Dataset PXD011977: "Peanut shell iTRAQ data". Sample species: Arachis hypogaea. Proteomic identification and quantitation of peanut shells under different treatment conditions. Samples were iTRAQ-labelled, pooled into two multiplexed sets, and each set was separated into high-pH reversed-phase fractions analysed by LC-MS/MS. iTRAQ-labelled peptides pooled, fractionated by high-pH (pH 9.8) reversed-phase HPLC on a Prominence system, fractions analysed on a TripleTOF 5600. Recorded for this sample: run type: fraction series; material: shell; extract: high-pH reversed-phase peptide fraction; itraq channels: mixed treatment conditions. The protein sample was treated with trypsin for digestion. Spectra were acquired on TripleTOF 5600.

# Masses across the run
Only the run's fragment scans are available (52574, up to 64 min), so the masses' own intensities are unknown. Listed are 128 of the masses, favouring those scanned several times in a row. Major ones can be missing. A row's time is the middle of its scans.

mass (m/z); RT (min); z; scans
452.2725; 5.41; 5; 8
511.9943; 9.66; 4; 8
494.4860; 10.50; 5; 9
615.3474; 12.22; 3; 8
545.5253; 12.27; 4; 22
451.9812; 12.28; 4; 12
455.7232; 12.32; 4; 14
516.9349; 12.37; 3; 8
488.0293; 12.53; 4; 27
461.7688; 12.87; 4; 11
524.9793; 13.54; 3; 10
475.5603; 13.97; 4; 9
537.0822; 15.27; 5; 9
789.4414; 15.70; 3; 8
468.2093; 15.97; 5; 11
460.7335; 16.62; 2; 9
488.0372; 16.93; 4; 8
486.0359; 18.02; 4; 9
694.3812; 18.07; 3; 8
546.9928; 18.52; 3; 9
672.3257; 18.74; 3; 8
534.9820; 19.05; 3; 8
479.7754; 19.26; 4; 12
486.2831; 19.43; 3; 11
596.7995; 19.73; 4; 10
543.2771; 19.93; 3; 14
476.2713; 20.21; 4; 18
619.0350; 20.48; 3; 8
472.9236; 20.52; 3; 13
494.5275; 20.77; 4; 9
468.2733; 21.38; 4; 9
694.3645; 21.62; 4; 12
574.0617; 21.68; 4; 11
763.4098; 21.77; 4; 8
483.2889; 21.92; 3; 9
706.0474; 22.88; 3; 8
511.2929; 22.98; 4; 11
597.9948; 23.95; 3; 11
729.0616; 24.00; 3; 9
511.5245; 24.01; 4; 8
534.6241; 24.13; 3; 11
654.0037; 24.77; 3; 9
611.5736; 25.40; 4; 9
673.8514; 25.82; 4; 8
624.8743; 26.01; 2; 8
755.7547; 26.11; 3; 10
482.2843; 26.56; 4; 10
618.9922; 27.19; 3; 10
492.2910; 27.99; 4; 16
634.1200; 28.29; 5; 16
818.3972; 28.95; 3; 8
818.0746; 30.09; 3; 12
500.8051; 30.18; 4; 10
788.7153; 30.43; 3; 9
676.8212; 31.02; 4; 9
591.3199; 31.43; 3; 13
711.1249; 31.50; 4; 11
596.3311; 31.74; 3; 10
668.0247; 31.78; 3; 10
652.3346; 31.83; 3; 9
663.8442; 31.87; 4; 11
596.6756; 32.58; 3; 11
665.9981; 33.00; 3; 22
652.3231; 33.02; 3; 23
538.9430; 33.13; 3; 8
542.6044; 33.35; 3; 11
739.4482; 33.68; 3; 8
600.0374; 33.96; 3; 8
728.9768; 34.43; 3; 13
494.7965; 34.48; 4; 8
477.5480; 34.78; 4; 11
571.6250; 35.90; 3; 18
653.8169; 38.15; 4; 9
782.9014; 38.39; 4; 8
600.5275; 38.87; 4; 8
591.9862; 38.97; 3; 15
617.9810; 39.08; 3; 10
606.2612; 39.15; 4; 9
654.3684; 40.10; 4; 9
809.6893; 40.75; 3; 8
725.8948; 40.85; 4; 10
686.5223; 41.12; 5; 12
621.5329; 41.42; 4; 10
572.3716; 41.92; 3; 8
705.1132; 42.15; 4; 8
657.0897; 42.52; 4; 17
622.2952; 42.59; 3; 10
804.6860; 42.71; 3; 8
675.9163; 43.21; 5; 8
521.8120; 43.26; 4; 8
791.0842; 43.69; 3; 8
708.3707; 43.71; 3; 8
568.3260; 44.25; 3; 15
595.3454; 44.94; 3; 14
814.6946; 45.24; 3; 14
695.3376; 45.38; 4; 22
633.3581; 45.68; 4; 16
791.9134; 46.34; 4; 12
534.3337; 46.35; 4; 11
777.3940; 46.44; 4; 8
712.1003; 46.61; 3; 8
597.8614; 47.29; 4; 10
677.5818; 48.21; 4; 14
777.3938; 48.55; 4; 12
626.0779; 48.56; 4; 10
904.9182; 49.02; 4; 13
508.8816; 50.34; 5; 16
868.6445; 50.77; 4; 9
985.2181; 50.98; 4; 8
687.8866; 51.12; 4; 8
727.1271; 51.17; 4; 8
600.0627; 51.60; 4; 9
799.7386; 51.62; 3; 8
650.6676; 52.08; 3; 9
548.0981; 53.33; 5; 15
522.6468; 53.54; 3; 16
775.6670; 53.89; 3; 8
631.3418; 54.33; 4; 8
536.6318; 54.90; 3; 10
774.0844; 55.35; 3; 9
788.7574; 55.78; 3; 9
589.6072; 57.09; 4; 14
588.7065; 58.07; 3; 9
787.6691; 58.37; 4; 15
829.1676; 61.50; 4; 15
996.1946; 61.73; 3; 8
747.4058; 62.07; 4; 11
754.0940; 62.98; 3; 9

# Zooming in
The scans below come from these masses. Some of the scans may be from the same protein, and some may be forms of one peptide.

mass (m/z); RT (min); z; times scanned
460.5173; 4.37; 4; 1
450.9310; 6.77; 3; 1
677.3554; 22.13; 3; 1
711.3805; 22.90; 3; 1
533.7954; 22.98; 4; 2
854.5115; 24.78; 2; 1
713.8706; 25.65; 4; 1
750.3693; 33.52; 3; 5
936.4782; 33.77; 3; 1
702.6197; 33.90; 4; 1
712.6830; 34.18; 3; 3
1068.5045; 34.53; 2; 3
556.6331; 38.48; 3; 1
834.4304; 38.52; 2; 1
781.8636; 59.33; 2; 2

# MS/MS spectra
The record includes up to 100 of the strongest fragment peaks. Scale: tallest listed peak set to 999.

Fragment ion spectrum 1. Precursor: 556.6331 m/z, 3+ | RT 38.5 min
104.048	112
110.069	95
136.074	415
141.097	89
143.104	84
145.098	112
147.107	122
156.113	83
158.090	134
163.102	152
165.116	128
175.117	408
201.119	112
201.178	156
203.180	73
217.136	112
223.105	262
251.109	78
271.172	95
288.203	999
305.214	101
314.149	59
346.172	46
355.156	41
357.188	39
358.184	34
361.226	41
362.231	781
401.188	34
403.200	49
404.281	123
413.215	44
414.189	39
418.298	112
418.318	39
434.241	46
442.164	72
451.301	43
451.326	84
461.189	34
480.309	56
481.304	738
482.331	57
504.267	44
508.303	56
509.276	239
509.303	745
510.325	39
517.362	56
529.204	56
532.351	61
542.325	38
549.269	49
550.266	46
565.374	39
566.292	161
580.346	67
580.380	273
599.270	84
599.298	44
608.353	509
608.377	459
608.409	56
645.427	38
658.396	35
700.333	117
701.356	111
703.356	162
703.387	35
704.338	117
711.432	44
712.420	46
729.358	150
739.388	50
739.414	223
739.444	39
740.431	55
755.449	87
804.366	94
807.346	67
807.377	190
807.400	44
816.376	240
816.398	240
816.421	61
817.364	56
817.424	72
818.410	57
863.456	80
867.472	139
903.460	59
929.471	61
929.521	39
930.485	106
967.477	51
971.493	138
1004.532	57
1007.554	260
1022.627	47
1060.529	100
Candidate: [+304.2054]-GFVMISYYDIR
Probability: 99%
Lower-ranked matches: n/a
Protein: RRM domain-containing protein (Ahy_A08g041165, A0A445C1U3)
Peak assignments:
175.117 → y1
288.203 → y2
566.292 → y4
729.358 → y5
816.398 → y6
929.471 → y7
1060.529 → y8
362.231 → b1
509.303 → b2
608.377 → b3
739.414 → b4
158.090 → y1-NH3
271.172 → y2-NH3
549.269 → y4-NH3
481.304 → a2
580.380 → a3
442.164 → int YYD
136.074 → imm Y
305.214 → whole tag

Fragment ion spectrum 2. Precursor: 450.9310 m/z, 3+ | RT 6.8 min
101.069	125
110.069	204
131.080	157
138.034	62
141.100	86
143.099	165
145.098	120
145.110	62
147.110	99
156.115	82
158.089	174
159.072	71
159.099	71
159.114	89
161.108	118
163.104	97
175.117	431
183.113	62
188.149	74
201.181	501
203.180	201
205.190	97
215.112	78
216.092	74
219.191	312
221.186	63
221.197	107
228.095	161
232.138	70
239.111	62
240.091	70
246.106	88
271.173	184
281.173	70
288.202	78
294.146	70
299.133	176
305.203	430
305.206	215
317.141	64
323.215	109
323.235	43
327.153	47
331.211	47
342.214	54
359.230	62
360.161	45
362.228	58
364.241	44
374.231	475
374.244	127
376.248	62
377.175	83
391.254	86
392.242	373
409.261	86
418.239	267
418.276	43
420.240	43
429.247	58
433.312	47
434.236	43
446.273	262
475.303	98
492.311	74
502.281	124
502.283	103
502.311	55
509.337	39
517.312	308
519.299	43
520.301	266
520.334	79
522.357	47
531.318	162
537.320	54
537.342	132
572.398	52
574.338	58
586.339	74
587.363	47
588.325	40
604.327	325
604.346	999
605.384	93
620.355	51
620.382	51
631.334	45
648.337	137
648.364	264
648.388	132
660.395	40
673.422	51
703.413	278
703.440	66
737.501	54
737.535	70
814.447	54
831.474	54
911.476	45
Candidate: [+304.2054]-SQQVSASALR
Probability: 99%
Lower-ranked matches: n/a
Protein: dynamin GTPase (Ahy_A08g040720, A0A445C0J8)
Peak assignments:
175.117 → y1
288.202 → y2
446.273 → y4
517.312 → y5
604.346 → y6
703.413 → y7
831.474 → y8
392.242 → b1
520.301 → b2
648.364 → b3
271.173 → y2-NH3
342.214 → y3-NH3
429.247 → y4-NH3
586.339 → y6-H2O
814.447 → y8-NH3
502.283 → b2-H2O
631.334 → b3-NH3
492.311 → a2
620.355 → a3

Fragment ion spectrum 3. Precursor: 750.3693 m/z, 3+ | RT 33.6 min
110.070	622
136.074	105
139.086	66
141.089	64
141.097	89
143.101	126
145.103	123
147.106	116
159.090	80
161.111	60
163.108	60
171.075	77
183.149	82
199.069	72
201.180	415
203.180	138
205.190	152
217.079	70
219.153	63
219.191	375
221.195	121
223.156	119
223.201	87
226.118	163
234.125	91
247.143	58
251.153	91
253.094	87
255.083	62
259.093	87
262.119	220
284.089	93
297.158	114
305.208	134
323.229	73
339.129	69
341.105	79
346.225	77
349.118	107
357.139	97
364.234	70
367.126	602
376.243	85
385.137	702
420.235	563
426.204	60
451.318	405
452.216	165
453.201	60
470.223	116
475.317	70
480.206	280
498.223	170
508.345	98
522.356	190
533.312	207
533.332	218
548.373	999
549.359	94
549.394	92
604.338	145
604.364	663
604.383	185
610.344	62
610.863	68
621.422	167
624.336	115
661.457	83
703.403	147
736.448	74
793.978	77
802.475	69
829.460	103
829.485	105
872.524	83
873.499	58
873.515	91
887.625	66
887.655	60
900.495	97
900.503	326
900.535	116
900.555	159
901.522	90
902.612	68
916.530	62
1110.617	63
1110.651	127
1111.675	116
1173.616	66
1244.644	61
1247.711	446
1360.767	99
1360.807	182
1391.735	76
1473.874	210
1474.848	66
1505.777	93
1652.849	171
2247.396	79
Candidate: no confident match

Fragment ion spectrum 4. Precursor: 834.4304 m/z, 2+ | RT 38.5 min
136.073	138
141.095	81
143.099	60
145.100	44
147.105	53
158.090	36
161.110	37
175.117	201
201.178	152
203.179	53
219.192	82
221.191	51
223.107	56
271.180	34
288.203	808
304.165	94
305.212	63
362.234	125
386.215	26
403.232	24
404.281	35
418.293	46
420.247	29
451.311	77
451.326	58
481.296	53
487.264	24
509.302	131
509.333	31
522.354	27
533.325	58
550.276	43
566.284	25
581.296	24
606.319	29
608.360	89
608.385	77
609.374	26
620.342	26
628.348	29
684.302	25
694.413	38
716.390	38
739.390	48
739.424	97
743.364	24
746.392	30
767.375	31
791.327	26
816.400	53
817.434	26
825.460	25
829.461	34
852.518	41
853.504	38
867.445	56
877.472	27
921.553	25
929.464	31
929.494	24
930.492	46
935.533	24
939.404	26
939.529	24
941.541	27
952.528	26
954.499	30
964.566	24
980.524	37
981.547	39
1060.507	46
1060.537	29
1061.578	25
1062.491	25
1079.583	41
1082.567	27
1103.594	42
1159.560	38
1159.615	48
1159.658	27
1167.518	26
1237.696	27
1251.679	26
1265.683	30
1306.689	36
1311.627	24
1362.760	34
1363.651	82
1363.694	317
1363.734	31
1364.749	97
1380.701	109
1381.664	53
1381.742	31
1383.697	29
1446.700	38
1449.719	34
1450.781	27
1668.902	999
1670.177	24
Same neutral mass as scan 1, at another charge and at about the same time. Shared peaks include scan 1's b2, b4, y1, y2, y4, y6, y7 and y8.
Candidate: [+304.2054]-GFVMISYYDIR
Probability: 99%
Lower-ranked matches: n/a
Protein: RRM domain-containing protein (Ahy_A08g041165, A0A445C1U3)
Peak assignments:
175.117 → y1
288.203 → y2
403.232 → y3
566.284 → y4
816.400 → y6
929.464 → y7
1060.507 → y8
1159.560 → y9
362.234 → b1
509.302 → b2
608.360 → b3
739.424 → b4
939.529 → b6
1380.701 → b9
158.090 → y1-NH3
271.180 → y2-NH3
136.073 → imm Y
305.212 → whole tag

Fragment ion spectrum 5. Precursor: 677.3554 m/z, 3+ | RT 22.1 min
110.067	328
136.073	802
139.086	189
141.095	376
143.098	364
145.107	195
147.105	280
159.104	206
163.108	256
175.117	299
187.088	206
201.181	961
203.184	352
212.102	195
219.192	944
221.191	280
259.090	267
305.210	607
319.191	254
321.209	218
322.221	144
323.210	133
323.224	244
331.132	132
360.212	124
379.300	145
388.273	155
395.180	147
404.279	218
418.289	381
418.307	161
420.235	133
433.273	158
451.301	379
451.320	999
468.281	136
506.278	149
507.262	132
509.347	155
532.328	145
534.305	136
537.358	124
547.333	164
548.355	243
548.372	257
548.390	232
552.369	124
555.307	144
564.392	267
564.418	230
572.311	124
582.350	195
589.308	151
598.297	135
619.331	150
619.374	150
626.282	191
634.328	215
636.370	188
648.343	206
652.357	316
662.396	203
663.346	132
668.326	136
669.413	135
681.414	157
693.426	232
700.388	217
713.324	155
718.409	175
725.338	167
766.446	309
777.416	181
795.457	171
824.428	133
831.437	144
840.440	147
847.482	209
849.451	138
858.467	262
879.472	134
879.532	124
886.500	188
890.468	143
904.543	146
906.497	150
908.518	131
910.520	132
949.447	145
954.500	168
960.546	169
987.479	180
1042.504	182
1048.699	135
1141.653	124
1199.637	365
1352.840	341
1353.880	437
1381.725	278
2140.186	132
Candidate: no confident match

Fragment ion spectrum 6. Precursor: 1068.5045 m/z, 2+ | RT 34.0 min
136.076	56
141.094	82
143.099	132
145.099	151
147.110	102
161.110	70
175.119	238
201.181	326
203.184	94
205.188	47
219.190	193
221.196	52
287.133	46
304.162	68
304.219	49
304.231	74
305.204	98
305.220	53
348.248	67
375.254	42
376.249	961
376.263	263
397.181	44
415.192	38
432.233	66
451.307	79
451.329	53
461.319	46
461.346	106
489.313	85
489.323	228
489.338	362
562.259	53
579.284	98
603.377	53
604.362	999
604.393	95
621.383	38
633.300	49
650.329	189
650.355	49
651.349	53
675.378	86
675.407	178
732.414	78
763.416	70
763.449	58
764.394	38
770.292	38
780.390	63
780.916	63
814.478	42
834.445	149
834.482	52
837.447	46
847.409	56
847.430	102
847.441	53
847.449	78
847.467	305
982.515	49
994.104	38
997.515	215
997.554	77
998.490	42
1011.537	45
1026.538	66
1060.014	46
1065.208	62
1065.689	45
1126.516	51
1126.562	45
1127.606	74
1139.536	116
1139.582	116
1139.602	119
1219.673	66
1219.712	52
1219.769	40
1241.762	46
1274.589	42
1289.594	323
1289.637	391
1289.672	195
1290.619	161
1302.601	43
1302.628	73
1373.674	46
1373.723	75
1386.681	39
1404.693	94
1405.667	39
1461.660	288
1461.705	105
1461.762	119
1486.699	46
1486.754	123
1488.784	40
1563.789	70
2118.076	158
Candidate: [+304.2054]-AIDAGDYEYAIAFQER
Probability: 99%
Lower-ranked matches: n/a
Protein: Geranylgeranyl diphosphate reductase, chloroplastic (Ahy_A01g000099, A0A445EJB4)
Peak assignments:
175.119 → y1
304.162 → y2
579.284 → y4
650.329 → y5
763.416 → y6
834.445 → y7
997.515 → y8
1126.562 → y9
1289.637 → y10
1461.660 → y12
376.249 → b1
489.338 → b2
604.362 → b3
675.407 → b4
732.414 → b5
847.449 → b6
1139.536 → b8
1302.628 → b9
1373.674 → b10
1486.754 → b11
287.133 → y2-NH3
415.192 → y3-NH3
562.259 → y4-NH3
633.300 → y5-NH3
461.346 → a2
1060.014 → precursor-NH3 2+
136.076 → imm Y

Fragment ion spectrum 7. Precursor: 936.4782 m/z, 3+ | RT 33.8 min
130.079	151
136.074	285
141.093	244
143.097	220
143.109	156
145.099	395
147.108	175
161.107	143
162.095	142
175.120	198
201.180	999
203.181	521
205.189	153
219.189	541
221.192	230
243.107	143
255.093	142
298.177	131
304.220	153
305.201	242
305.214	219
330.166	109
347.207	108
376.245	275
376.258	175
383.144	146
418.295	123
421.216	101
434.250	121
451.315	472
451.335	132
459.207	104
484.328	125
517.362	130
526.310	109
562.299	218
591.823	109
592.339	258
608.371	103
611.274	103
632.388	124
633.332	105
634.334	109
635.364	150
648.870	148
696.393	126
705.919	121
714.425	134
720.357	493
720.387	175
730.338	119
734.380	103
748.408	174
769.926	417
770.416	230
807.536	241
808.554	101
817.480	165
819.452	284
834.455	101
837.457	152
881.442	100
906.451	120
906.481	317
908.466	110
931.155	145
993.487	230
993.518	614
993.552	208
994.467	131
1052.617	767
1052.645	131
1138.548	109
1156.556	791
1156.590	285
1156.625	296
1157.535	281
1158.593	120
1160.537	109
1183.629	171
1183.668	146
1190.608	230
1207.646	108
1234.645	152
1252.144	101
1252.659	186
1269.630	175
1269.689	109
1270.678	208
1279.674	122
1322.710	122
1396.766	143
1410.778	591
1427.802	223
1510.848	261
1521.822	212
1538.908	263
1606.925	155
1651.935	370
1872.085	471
Candidate: [+304.2054]-AK[+304.2054]EDMLNQLYSSVSAQSTAR
Probability: 99%
Lower-ranked matches: n/a
Protein: dynamin GTPase (Ahy_A08g040720, A0A445C0J8)
Peak assignments:
175.120 → y1
347.207 → y3
562.299 → y5
633.332 → y6
720.357 → y7
906.451 → y9
993.487 → y10
1156.556 → y11
1269.630 → y12
376.245 → b1
808.554 → b2
1052.617 → b4
1183.668 → b5
592.339 → b5 2+
648.870 → b6 2+
1410.778 → b7
769.926 → b8 2+
1651.935 → b9
1138.548 → y11-H2O
1521.822 → b8-NH3
136.074 → imm Y
305.214 → whole tag

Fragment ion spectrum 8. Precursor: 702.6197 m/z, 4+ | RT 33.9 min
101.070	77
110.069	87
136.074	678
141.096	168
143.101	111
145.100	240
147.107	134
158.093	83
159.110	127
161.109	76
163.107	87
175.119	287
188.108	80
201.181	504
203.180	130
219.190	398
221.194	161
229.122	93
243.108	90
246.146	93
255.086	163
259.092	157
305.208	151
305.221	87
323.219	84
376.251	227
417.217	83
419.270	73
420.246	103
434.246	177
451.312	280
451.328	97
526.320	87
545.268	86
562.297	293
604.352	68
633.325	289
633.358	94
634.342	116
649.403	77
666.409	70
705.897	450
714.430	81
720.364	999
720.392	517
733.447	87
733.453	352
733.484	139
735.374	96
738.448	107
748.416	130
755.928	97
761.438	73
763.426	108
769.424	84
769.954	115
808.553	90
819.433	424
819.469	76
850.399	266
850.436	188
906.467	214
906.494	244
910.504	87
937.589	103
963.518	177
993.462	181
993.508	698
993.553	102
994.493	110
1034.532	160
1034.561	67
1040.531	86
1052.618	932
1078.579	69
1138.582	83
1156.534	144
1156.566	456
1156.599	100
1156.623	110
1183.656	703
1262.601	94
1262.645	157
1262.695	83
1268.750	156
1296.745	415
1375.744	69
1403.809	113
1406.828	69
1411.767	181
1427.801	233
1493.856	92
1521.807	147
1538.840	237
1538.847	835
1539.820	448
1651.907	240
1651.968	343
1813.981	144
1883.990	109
Same neutral mass as scan 7, in a different charge state and at about the same time. Shared peaks include that scan's b9, y1, y5, y6, y7, y9, y10 and y11.
Candidate: [+304.2054]-AK[+304.2054]EDMLNQLYSSVSAQSTAR
Probability: 99%
Lower-ranked matches: n/a
Protein: dynamin GTPase (Ahy_A08g040720, A0A445C0J8)
Peak assignments:
175.119 → y1
562.297 → y5
633.325 → y6
720.364 → y7
819.433 → y8
906.467 → y9
993.508 → y10
1156.566 → y11
376.251 → b1
808.553 → b2
937.589 → b3
1052.618 → b4
1183.656 → b5
1296.745 → b6
705.897 → b7 2+
1538.847 → b8
1651.907 → b9
158.093 → y1-NH3
417.217 → y4-NH3
545.268 → y5-NH3
1521.807 → b8-NH3
1883.990 → b11-H2O
1268.750 → a6
243.108 → int NQ
101.070 → imm Q
136.074 → imm Y

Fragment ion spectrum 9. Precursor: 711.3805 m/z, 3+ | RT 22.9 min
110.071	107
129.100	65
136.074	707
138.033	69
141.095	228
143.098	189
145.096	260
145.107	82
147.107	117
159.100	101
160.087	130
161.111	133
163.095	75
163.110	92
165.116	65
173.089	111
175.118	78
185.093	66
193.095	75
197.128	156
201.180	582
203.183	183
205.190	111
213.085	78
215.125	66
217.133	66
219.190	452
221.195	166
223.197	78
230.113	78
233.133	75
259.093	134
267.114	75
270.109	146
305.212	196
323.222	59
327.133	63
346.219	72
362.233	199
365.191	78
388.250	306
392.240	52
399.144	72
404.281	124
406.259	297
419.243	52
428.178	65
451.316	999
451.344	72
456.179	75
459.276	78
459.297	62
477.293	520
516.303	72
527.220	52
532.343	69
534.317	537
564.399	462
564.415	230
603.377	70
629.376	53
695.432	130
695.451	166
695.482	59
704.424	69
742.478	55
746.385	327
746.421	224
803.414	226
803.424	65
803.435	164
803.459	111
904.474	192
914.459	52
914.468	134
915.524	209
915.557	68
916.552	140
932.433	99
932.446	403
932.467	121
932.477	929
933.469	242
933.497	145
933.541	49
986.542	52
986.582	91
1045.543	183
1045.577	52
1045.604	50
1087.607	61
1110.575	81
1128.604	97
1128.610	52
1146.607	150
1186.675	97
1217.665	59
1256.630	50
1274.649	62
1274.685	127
Candidate: [+304.2054]-TAGPDGEITAGYMLK[+304.2054]
Probability: 99%
Lower-ranked matches: n/a
Protein: a variant or close relative of dynamin GTPase (Ahy_A08g040720, A0A445C0J8)
Peak assignments:
451.316 → y1
564.399 → y2
695.451 → y3
915.524 → y5
1087.607 → y7
406.259 → b1
477.293 → b2
534.317 → b3
746.385 → b5
803.424 → b6
932.467 → b7
1045.543 → b8
1146.607 → b9
1274.649 → b11
516.303 → b3-H2O
914.459 → b7-H2O
1256.630 → b11-H2O
230.113 → int TAG
270.109 → int GPD
136.074 → imm Y
305.212 → whole tag

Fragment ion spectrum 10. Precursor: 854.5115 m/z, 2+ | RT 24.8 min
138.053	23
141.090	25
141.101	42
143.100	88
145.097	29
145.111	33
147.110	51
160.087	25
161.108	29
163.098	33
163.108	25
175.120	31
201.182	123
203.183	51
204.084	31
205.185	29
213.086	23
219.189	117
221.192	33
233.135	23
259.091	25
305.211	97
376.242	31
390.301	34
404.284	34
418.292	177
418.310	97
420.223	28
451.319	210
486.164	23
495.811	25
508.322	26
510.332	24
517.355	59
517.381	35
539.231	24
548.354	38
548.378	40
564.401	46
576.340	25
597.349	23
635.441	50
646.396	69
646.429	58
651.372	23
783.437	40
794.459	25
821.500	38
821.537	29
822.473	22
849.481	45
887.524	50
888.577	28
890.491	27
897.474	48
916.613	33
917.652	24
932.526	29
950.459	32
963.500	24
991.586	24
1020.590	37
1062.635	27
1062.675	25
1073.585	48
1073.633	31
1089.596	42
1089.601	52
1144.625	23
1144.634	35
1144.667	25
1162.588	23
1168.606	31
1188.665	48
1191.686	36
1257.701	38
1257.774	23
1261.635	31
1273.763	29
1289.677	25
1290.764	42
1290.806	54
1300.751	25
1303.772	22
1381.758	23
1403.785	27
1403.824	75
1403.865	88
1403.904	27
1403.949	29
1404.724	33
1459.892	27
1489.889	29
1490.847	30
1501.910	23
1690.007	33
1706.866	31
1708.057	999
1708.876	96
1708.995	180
Candidate: [+304.2054]-IVELQGEALK[+304.2054]
Probability: 99%
Lower-ranked matches: n/a
Protein: K Homology domain-containing protein (Ahy_B04g070558, A0A444ZHP8)
Peak assignments:
451.319 → y1
564.401 → y2
635.441 → y3
821.500 → y5
1062.635 → y7
1191.686 → y8
1290.764 → y9
418.292 → b1
517.355 → b2
646.396 → b3
1073.633 → b7
1144.667 → b8
932.526 → y6-NH3
390.301 → a1
305.211 → whole tag

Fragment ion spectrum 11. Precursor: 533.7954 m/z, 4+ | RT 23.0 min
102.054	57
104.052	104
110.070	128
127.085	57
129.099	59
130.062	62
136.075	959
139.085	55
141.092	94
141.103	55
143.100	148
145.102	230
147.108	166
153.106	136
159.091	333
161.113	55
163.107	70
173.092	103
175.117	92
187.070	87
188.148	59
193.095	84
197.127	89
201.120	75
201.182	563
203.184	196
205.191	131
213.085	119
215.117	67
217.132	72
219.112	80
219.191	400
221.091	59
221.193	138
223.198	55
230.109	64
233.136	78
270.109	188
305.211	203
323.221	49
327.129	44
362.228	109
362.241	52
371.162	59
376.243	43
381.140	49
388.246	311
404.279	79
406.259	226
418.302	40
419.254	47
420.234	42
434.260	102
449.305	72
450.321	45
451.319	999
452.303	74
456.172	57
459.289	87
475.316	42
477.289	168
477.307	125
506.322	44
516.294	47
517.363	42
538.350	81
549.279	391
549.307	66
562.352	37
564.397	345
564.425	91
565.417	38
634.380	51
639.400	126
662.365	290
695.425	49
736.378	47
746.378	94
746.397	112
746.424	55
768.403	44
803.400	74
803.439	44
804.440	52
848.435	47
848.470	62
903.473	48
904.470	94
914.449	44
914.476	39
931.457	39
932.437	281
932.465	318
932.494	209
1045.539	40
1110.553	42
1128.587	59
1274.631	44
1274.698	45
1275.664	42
Same neutral mass as scan 9, at another charge and at about the same time. Shared peaks include that scan's b1, b2, b5, b7, b8, b11, y1 and y2.
Candidate: [+304.2054]-TAGPDGEITAGYMLK[+304.2054]
Probability: 99%
Lower-ranked matches: n/a
Protein: a variant or close relative of dynamin GTPase (Ahy_A08g040720, A0A445C0J8)
Peak assignments:
451.319 → y1
564.397 → y2
695.425 → y3
406.259 → b1
477.289 → b2
746.397 → b5
803.400 → b6
932.465 → b7
1045.539 → b8
1274.631 → b11
459.289 → b2-H2O
914.449 → b7-H2O
1128.587 → b9-H2O
449.305 → a2
506.322 → a3
270.109 → int GPD
327.129 → int GPDG
102.054 → imm E
104.052 → imm M
136.075 → imm Y
305.211 → whole tag

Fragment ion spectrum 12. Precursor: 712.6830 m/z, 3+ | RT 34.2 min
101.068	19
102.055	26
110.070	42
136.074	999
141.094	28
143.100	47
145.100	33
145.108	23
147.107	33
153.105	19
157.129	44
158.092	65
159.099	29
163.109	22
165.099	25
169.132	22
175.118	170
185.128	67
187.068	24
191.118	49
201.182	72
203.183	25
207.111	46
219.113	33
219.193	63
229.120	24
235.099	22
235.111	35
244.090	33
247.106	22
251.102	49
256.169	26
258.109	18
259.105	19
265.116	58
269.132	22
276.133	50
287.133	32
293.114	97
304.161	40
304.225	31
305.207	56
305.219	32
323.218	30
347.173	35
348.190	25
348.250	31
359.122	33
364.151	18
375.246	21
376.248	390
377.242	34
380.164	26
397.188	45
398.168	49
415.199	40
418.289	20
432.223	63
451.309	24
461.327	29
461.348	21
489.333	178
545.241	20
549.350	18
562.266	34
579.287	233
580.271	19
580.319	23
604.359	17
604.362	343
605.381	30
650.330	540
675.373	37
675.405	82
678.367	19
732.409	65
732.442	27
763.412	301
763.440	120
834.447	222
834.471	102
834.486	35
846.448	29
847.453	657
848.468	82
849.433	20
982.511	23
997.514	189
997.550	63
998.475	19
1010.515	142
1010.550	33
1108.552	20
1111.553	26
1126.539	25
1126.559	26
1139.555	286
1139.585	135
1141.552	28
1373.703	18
Same neutral mass as scan 6, at another charge and at about the same time. Recurring here: that scan's y1, y2, y4, y5, y6, y7, y8 and y9.
Candidate: [+304.2054]-AIDAGDYEYAIAFQER
Probability: 99%
Lower-ranked matches: n/a
Protein: Geranylgeranyl diphosphate reductase, chloroplastic (Ahy_A01g000099, A0A445EJB4)
Peak assignments:
175.118 → y1
304.161 → y2
432.223 → y3
579.287 → y4
650.330 → y5
763.412 → y6
834.447 → y7
997.514 → y8
1126.559 → y9
376.248 → b1
489.333 → b2
604.362 → b3
675.405 → b4
732.409 → b5
847.453 → b6
1010.515 → b7
1139.555 → b8
158.092 → y1-NH3
287.133 → y2-NH3
415.199 → y3-NH3
562.266 → y4-NH3
1108.552 → y9-H2O
348.250 → a1
982.511 → a7
185.128 → int AI
191.118 → int AF-CO
219.113 → int AF
229.120 → int ID
235.111 → int YA
258.109 → int QE
276.133 → int FQ
293.114 → int YE
347.173 → int AFQ
348.190 → int YAI
359.122 → int DAGD
364.151 → int EYA
102.055 → imm E
136.074 → imm Y

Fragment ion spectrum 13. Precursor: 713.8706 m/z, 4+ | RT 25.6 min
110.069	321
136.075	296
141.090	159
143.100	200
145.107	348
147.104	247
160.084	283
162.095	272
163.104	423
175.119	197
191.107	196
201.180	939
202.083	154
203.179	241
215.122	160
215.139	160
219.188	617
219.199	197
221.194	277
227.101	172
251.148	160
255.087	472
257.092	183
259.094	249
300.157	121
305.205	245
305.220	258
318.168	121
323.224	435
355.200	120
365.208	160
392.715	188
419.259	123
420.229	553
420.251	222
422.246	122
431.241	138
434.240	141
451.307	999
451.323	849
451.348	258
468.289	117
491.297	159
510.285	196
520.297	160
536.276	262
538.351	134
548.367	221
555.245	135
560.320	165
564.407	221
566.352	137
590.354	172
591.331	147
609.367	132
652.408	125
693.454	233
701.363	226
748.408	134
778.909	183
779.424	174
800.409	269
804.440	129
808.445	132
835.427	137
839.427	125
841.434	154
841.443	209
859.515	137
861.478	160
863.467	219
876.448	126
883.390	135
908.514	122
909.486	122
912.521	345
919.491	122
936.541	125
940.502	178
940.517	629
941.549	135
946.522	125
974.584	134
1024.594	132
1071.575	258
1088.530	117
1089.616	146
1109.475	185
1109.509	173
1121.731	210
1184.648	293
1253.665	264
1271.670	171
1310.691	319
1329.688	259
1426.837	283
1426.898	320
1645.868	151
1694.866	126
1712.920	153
Candidate: [+304.2054]-DIGHGGVMISGLDSSVSNEELK[+304.2054]
Probability: 99%
Lower-ranked matches: n/a
Protein: RRM domain-containing protein (Ahy_A08g041165, A0A445C1U3)
Peak assignments:
451.323 → y1
564.407 → y2
693.454 → y3
936.541 → y5
590.354 → b3
392.715 → b5 2+
841.443 → b6
940.517 → b7
1071.575 → b8
536.276 → b8 2+
1184.648 → b9
1271.670 → b10
778.909 → b13 2+
919.491 → y5-NH3
355.200 → b4-H2O 2+
1253.665 → b10-H2O
1310.691 → b11-H2O
912.521 → a7
110.069 → imm H

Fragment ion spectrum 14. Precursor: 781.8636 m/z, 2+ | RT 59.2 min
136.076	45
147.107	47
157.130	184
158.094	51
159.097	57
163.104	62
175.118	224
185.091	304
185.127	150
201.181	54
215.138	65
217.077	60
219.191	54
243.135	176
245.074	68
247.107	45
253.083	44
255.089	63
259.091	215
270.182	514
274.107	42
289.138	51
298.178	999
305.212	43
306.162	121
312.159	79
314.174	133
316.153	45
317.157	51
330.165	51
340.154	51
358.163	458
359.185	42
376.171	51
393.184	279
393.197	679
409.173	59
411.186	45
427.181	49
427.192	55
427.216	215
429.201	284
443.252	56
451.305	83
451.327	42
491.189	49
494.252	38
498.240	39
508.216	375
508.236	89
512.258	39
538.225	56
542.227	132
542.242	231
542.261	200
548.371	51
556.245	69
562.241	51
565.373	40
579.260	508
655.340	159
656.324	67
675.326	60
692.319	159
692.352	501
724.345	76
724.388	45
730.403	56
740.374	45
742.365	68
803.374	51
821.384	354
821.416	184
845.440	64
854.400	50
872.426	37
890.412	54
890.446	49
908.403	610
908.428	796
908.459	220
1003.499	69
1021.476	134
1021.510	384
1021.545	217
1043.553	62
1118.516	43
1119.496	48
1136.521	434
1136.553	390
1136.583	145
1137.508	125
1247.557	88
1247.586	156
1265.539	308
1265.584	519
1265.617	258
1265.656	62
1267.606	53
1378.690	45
Candidate: [+42.0106]-AAIEDLSELADSMR
Probability: 99%
Lower-ranked matches: n/a
Protein: dynamin GTPase (Ahy_A08g040720, A0A445C0J8)
Peak assignments:
175.118 → y1
306.162 → y2
393.197 → y3
508.216 → y4
579.260 → y5
692.352 → y6
821.384 → y7
908.403 → y8
1021.510 → y9
1136.521 → y10
1265.584 → y11
185.091 → b2
298.178 → b3
427.216 → b4
542.242 → b5
655.340 → b6
742.365 → b7
158.094 → y1-NH3
289.138 → y2-NH3
376.171 → y3-NH3
491.189 → y4-NH3
675.326 → y6-NH3
803.374 → y7-H2O
890.412 → y8-H2O
1003.499 → y9-H2O
1118.516 → y10-H2O
1119.496 → y10-NH3
1247.557 → y11-H2O
724.345 → b7-H2O
270.182 → a3
185.127 → int AI
215.138 → int IE-CO
243.135 → int IE
274.107 → int ADS
312.159 → int LSE-H2O
314.174 → int AIE
316.153 → int DLS
330.165 → int LSE
340.154 → int IED-H2O
358.163 → int IED
429.201 → int AIED
443.252 → int LSEL

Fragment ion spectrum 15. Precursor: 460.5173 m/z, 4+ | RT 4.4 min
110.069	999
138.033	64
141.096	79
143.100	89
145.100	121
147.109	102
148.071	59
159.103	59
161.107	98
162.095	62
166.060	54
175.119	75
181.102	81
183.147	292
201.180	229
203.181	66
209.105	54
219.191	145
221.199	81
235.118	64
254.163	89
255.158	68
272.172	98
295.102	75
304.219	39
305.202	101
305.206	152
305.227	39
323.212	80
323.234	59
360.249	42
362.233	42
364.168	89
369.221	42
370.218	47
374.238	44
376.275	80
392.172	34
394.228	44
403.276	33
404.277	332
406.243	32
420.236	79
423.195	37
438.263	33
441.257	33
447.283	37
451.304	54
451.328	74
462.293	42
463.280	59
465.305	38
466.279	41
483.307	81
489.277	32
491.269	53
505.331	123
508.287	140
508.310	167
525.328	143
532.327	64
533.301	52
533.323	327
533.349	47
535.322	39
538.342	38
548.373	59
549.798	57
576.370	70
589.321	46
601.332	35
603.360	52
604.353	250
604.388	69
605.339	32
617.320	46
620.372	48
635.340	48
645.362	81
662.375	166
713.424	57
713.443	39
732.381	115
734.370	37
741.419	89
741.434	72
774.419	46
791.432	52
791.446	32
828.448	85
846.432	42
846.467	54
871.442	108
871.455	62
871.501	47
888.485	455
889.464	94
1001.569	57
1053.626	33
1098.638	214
Candidate: [+304.2054]-VEAHPIPEHPRPR
Probability: 99%
Lower-ranked matches: n/a
Protein: Geranylgeranyl diphosphate reductase, chloroplastic (Ahy_A01g000099, A0A445EJB4)
Peak assignments:
175.119 → y1
272.172 → y2
525.328 → y4
662.375 → y5
791.432 → y6
888.485 → y7
1001.569 → y8
1098.638 → y9
404.277 → b1
533.323 → b2
604.353 → b3
741.419 → b4
589.321 → b8 2+
254.163 → y2-H2O
645.362 → y5-NH3
871.455 → y7-NH3
505.331 → a2
576.370 → a3
713.424 → a4
110.069 → imm H

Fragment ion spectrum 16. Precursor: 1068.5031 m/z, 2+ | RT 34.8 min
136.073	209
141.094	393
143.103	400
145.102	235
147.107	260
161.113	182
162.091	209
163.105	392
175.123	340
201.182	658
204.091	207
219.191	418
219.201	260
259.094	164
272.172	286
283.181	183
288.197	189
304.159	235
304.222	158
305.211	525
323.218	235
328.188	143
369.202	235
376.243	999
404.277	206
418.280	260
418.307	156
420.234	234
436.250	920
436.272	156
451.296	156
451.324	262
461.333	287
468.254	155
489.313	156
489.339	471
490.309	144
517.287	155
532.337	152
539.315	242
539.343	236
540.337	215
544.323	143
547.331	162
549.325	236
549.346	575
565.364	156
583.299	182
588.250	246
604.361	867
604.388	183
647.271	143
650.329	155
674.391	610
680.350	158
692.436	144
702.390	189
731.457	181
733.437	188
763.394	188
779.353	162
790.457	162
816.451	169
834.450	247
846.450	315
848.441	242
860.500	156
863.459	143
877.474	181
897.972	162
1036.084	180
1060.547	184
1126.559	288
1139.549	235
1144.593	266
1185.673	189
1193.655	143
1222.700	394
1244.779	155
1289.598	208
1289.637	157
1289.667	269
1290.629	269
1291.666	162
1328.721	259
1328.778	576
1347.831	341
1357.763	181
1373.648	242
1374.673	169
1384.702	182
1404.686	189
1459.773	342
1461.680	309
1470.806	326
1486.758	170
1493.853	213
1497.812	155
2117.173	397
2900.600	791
Same precursor as scan 6. Shared peaks include scan 6's b8, b10, b11, y2, y5, y7, y9 and y12.
Candidate: [+304.2054]-AIDAGDYEYAIAFQER
Probability: 99%
Lower-ranked matches: n/a
Protein: Geranylgeranyl diphosphate reductase, chloroplastic (Ahy_A01g000099, A0A445EJB4)
Peak assignments:
304.159 → y2
650.329 → y5
834.450 → y7
1126.559 → y9
1289.598 → y10
1461.680 → y12
376.243 → b1
489.339 → b2
604.361 → b3
1139.549 → b8
1373.648 → b10
1486.758 → b11
816.451 → y7-H2O
461.333 → a2
136.073 → imm Y

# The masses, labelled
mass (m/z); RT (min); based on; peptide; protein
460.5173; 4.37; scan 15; [+304.2054]-VEAHPIPEHPRPR; Geranylgeranyl diphosphate reductase, chloroplastic (A0A445EJB4)
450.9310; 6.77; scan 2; [+304.2054]-SQQVSASALR; dynamin GTPase (A0A445C0J8)
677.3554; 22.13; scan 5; not assigned; -
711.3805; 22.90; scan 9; [+304.2054]-TAGPDGEITAGYMLK[+304.2054]; a variant or close relative of dynamin GTPase (A0A445C0J8)
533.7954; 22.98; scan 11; [+304.2054]-TAGPDGEITAGYMLK[+304.2054]; a variant or close relative of dynamin GTPase (A0A445C0J8)
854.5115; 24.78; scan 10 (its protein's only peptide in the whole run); [+304.2054]-IVELQGEALK[+304.2054]; K Homology domain-containing protein (A0A444ZHP8) (rests on one peptide)
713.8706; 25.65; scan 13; [+304.2054]-DIGHGGVMISGLDSSVSNEELK[+304.2054]; RRM domain-containing protein (A0A445C1U3)
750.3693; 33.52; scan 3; not assigned; -
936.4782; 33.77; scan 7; [+304.2054]-AK[+304.2054]EDMLNQLYSSVSAQSTAR; dynamin GTPase (A0A445C0J8)
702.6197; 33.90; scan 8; [+304.2054]-AK[+304.2054]EDMLNQLYSSVSAQSTAR; dynamin GTPase (A0A445C0J8)
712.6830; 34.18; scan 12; [+304.2054]-AIDAGDYEYAIAFQER; Geranylgeranyl diphosphate reductase, chloroplastic (A0A445EJB4)
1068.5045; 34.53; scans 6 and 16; [+304.2054]-AIDAGDYEYAIAFQER; Geranylgeranyl diphosphate reductase, chloroplastic (A0A445EJB4)
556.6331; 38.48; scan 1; [+304.2054]-GFVMISYYDIR; RRM domain-containing protein (A0A445C1U3)
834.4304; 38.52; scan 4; [+304.2054]-GFVMISYYDIR; RRM domain-containing protein (A0A445C1U3)
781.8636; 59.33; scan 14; [+42.0106]-AAIEDLSELADSMR; dynamin GTPase (A0A445C0J8)

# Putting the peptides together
- Scans 1, 4 and 13: 2 peptides of RRM domain-containing protein (Ahy_A08g041165, A0A445C1U3). These scans cover residues 244-254 and 288-309 of its 906 residues.
- Scans 2, 7, 8, 9, 11 and 14: 4 peptides of dynamin GTPase (Ahy_A08g040720, A0A445C0J8) or of its close relatives.
- Scans 6, 12, 15 and 16: 2 peptides of Geranylgeranyl diphosphate reductase, chloroplastic (Ahy_A01g000099, A0A445EJB4). These scans cover residues 218-233 and 307-319 of its 464 residues.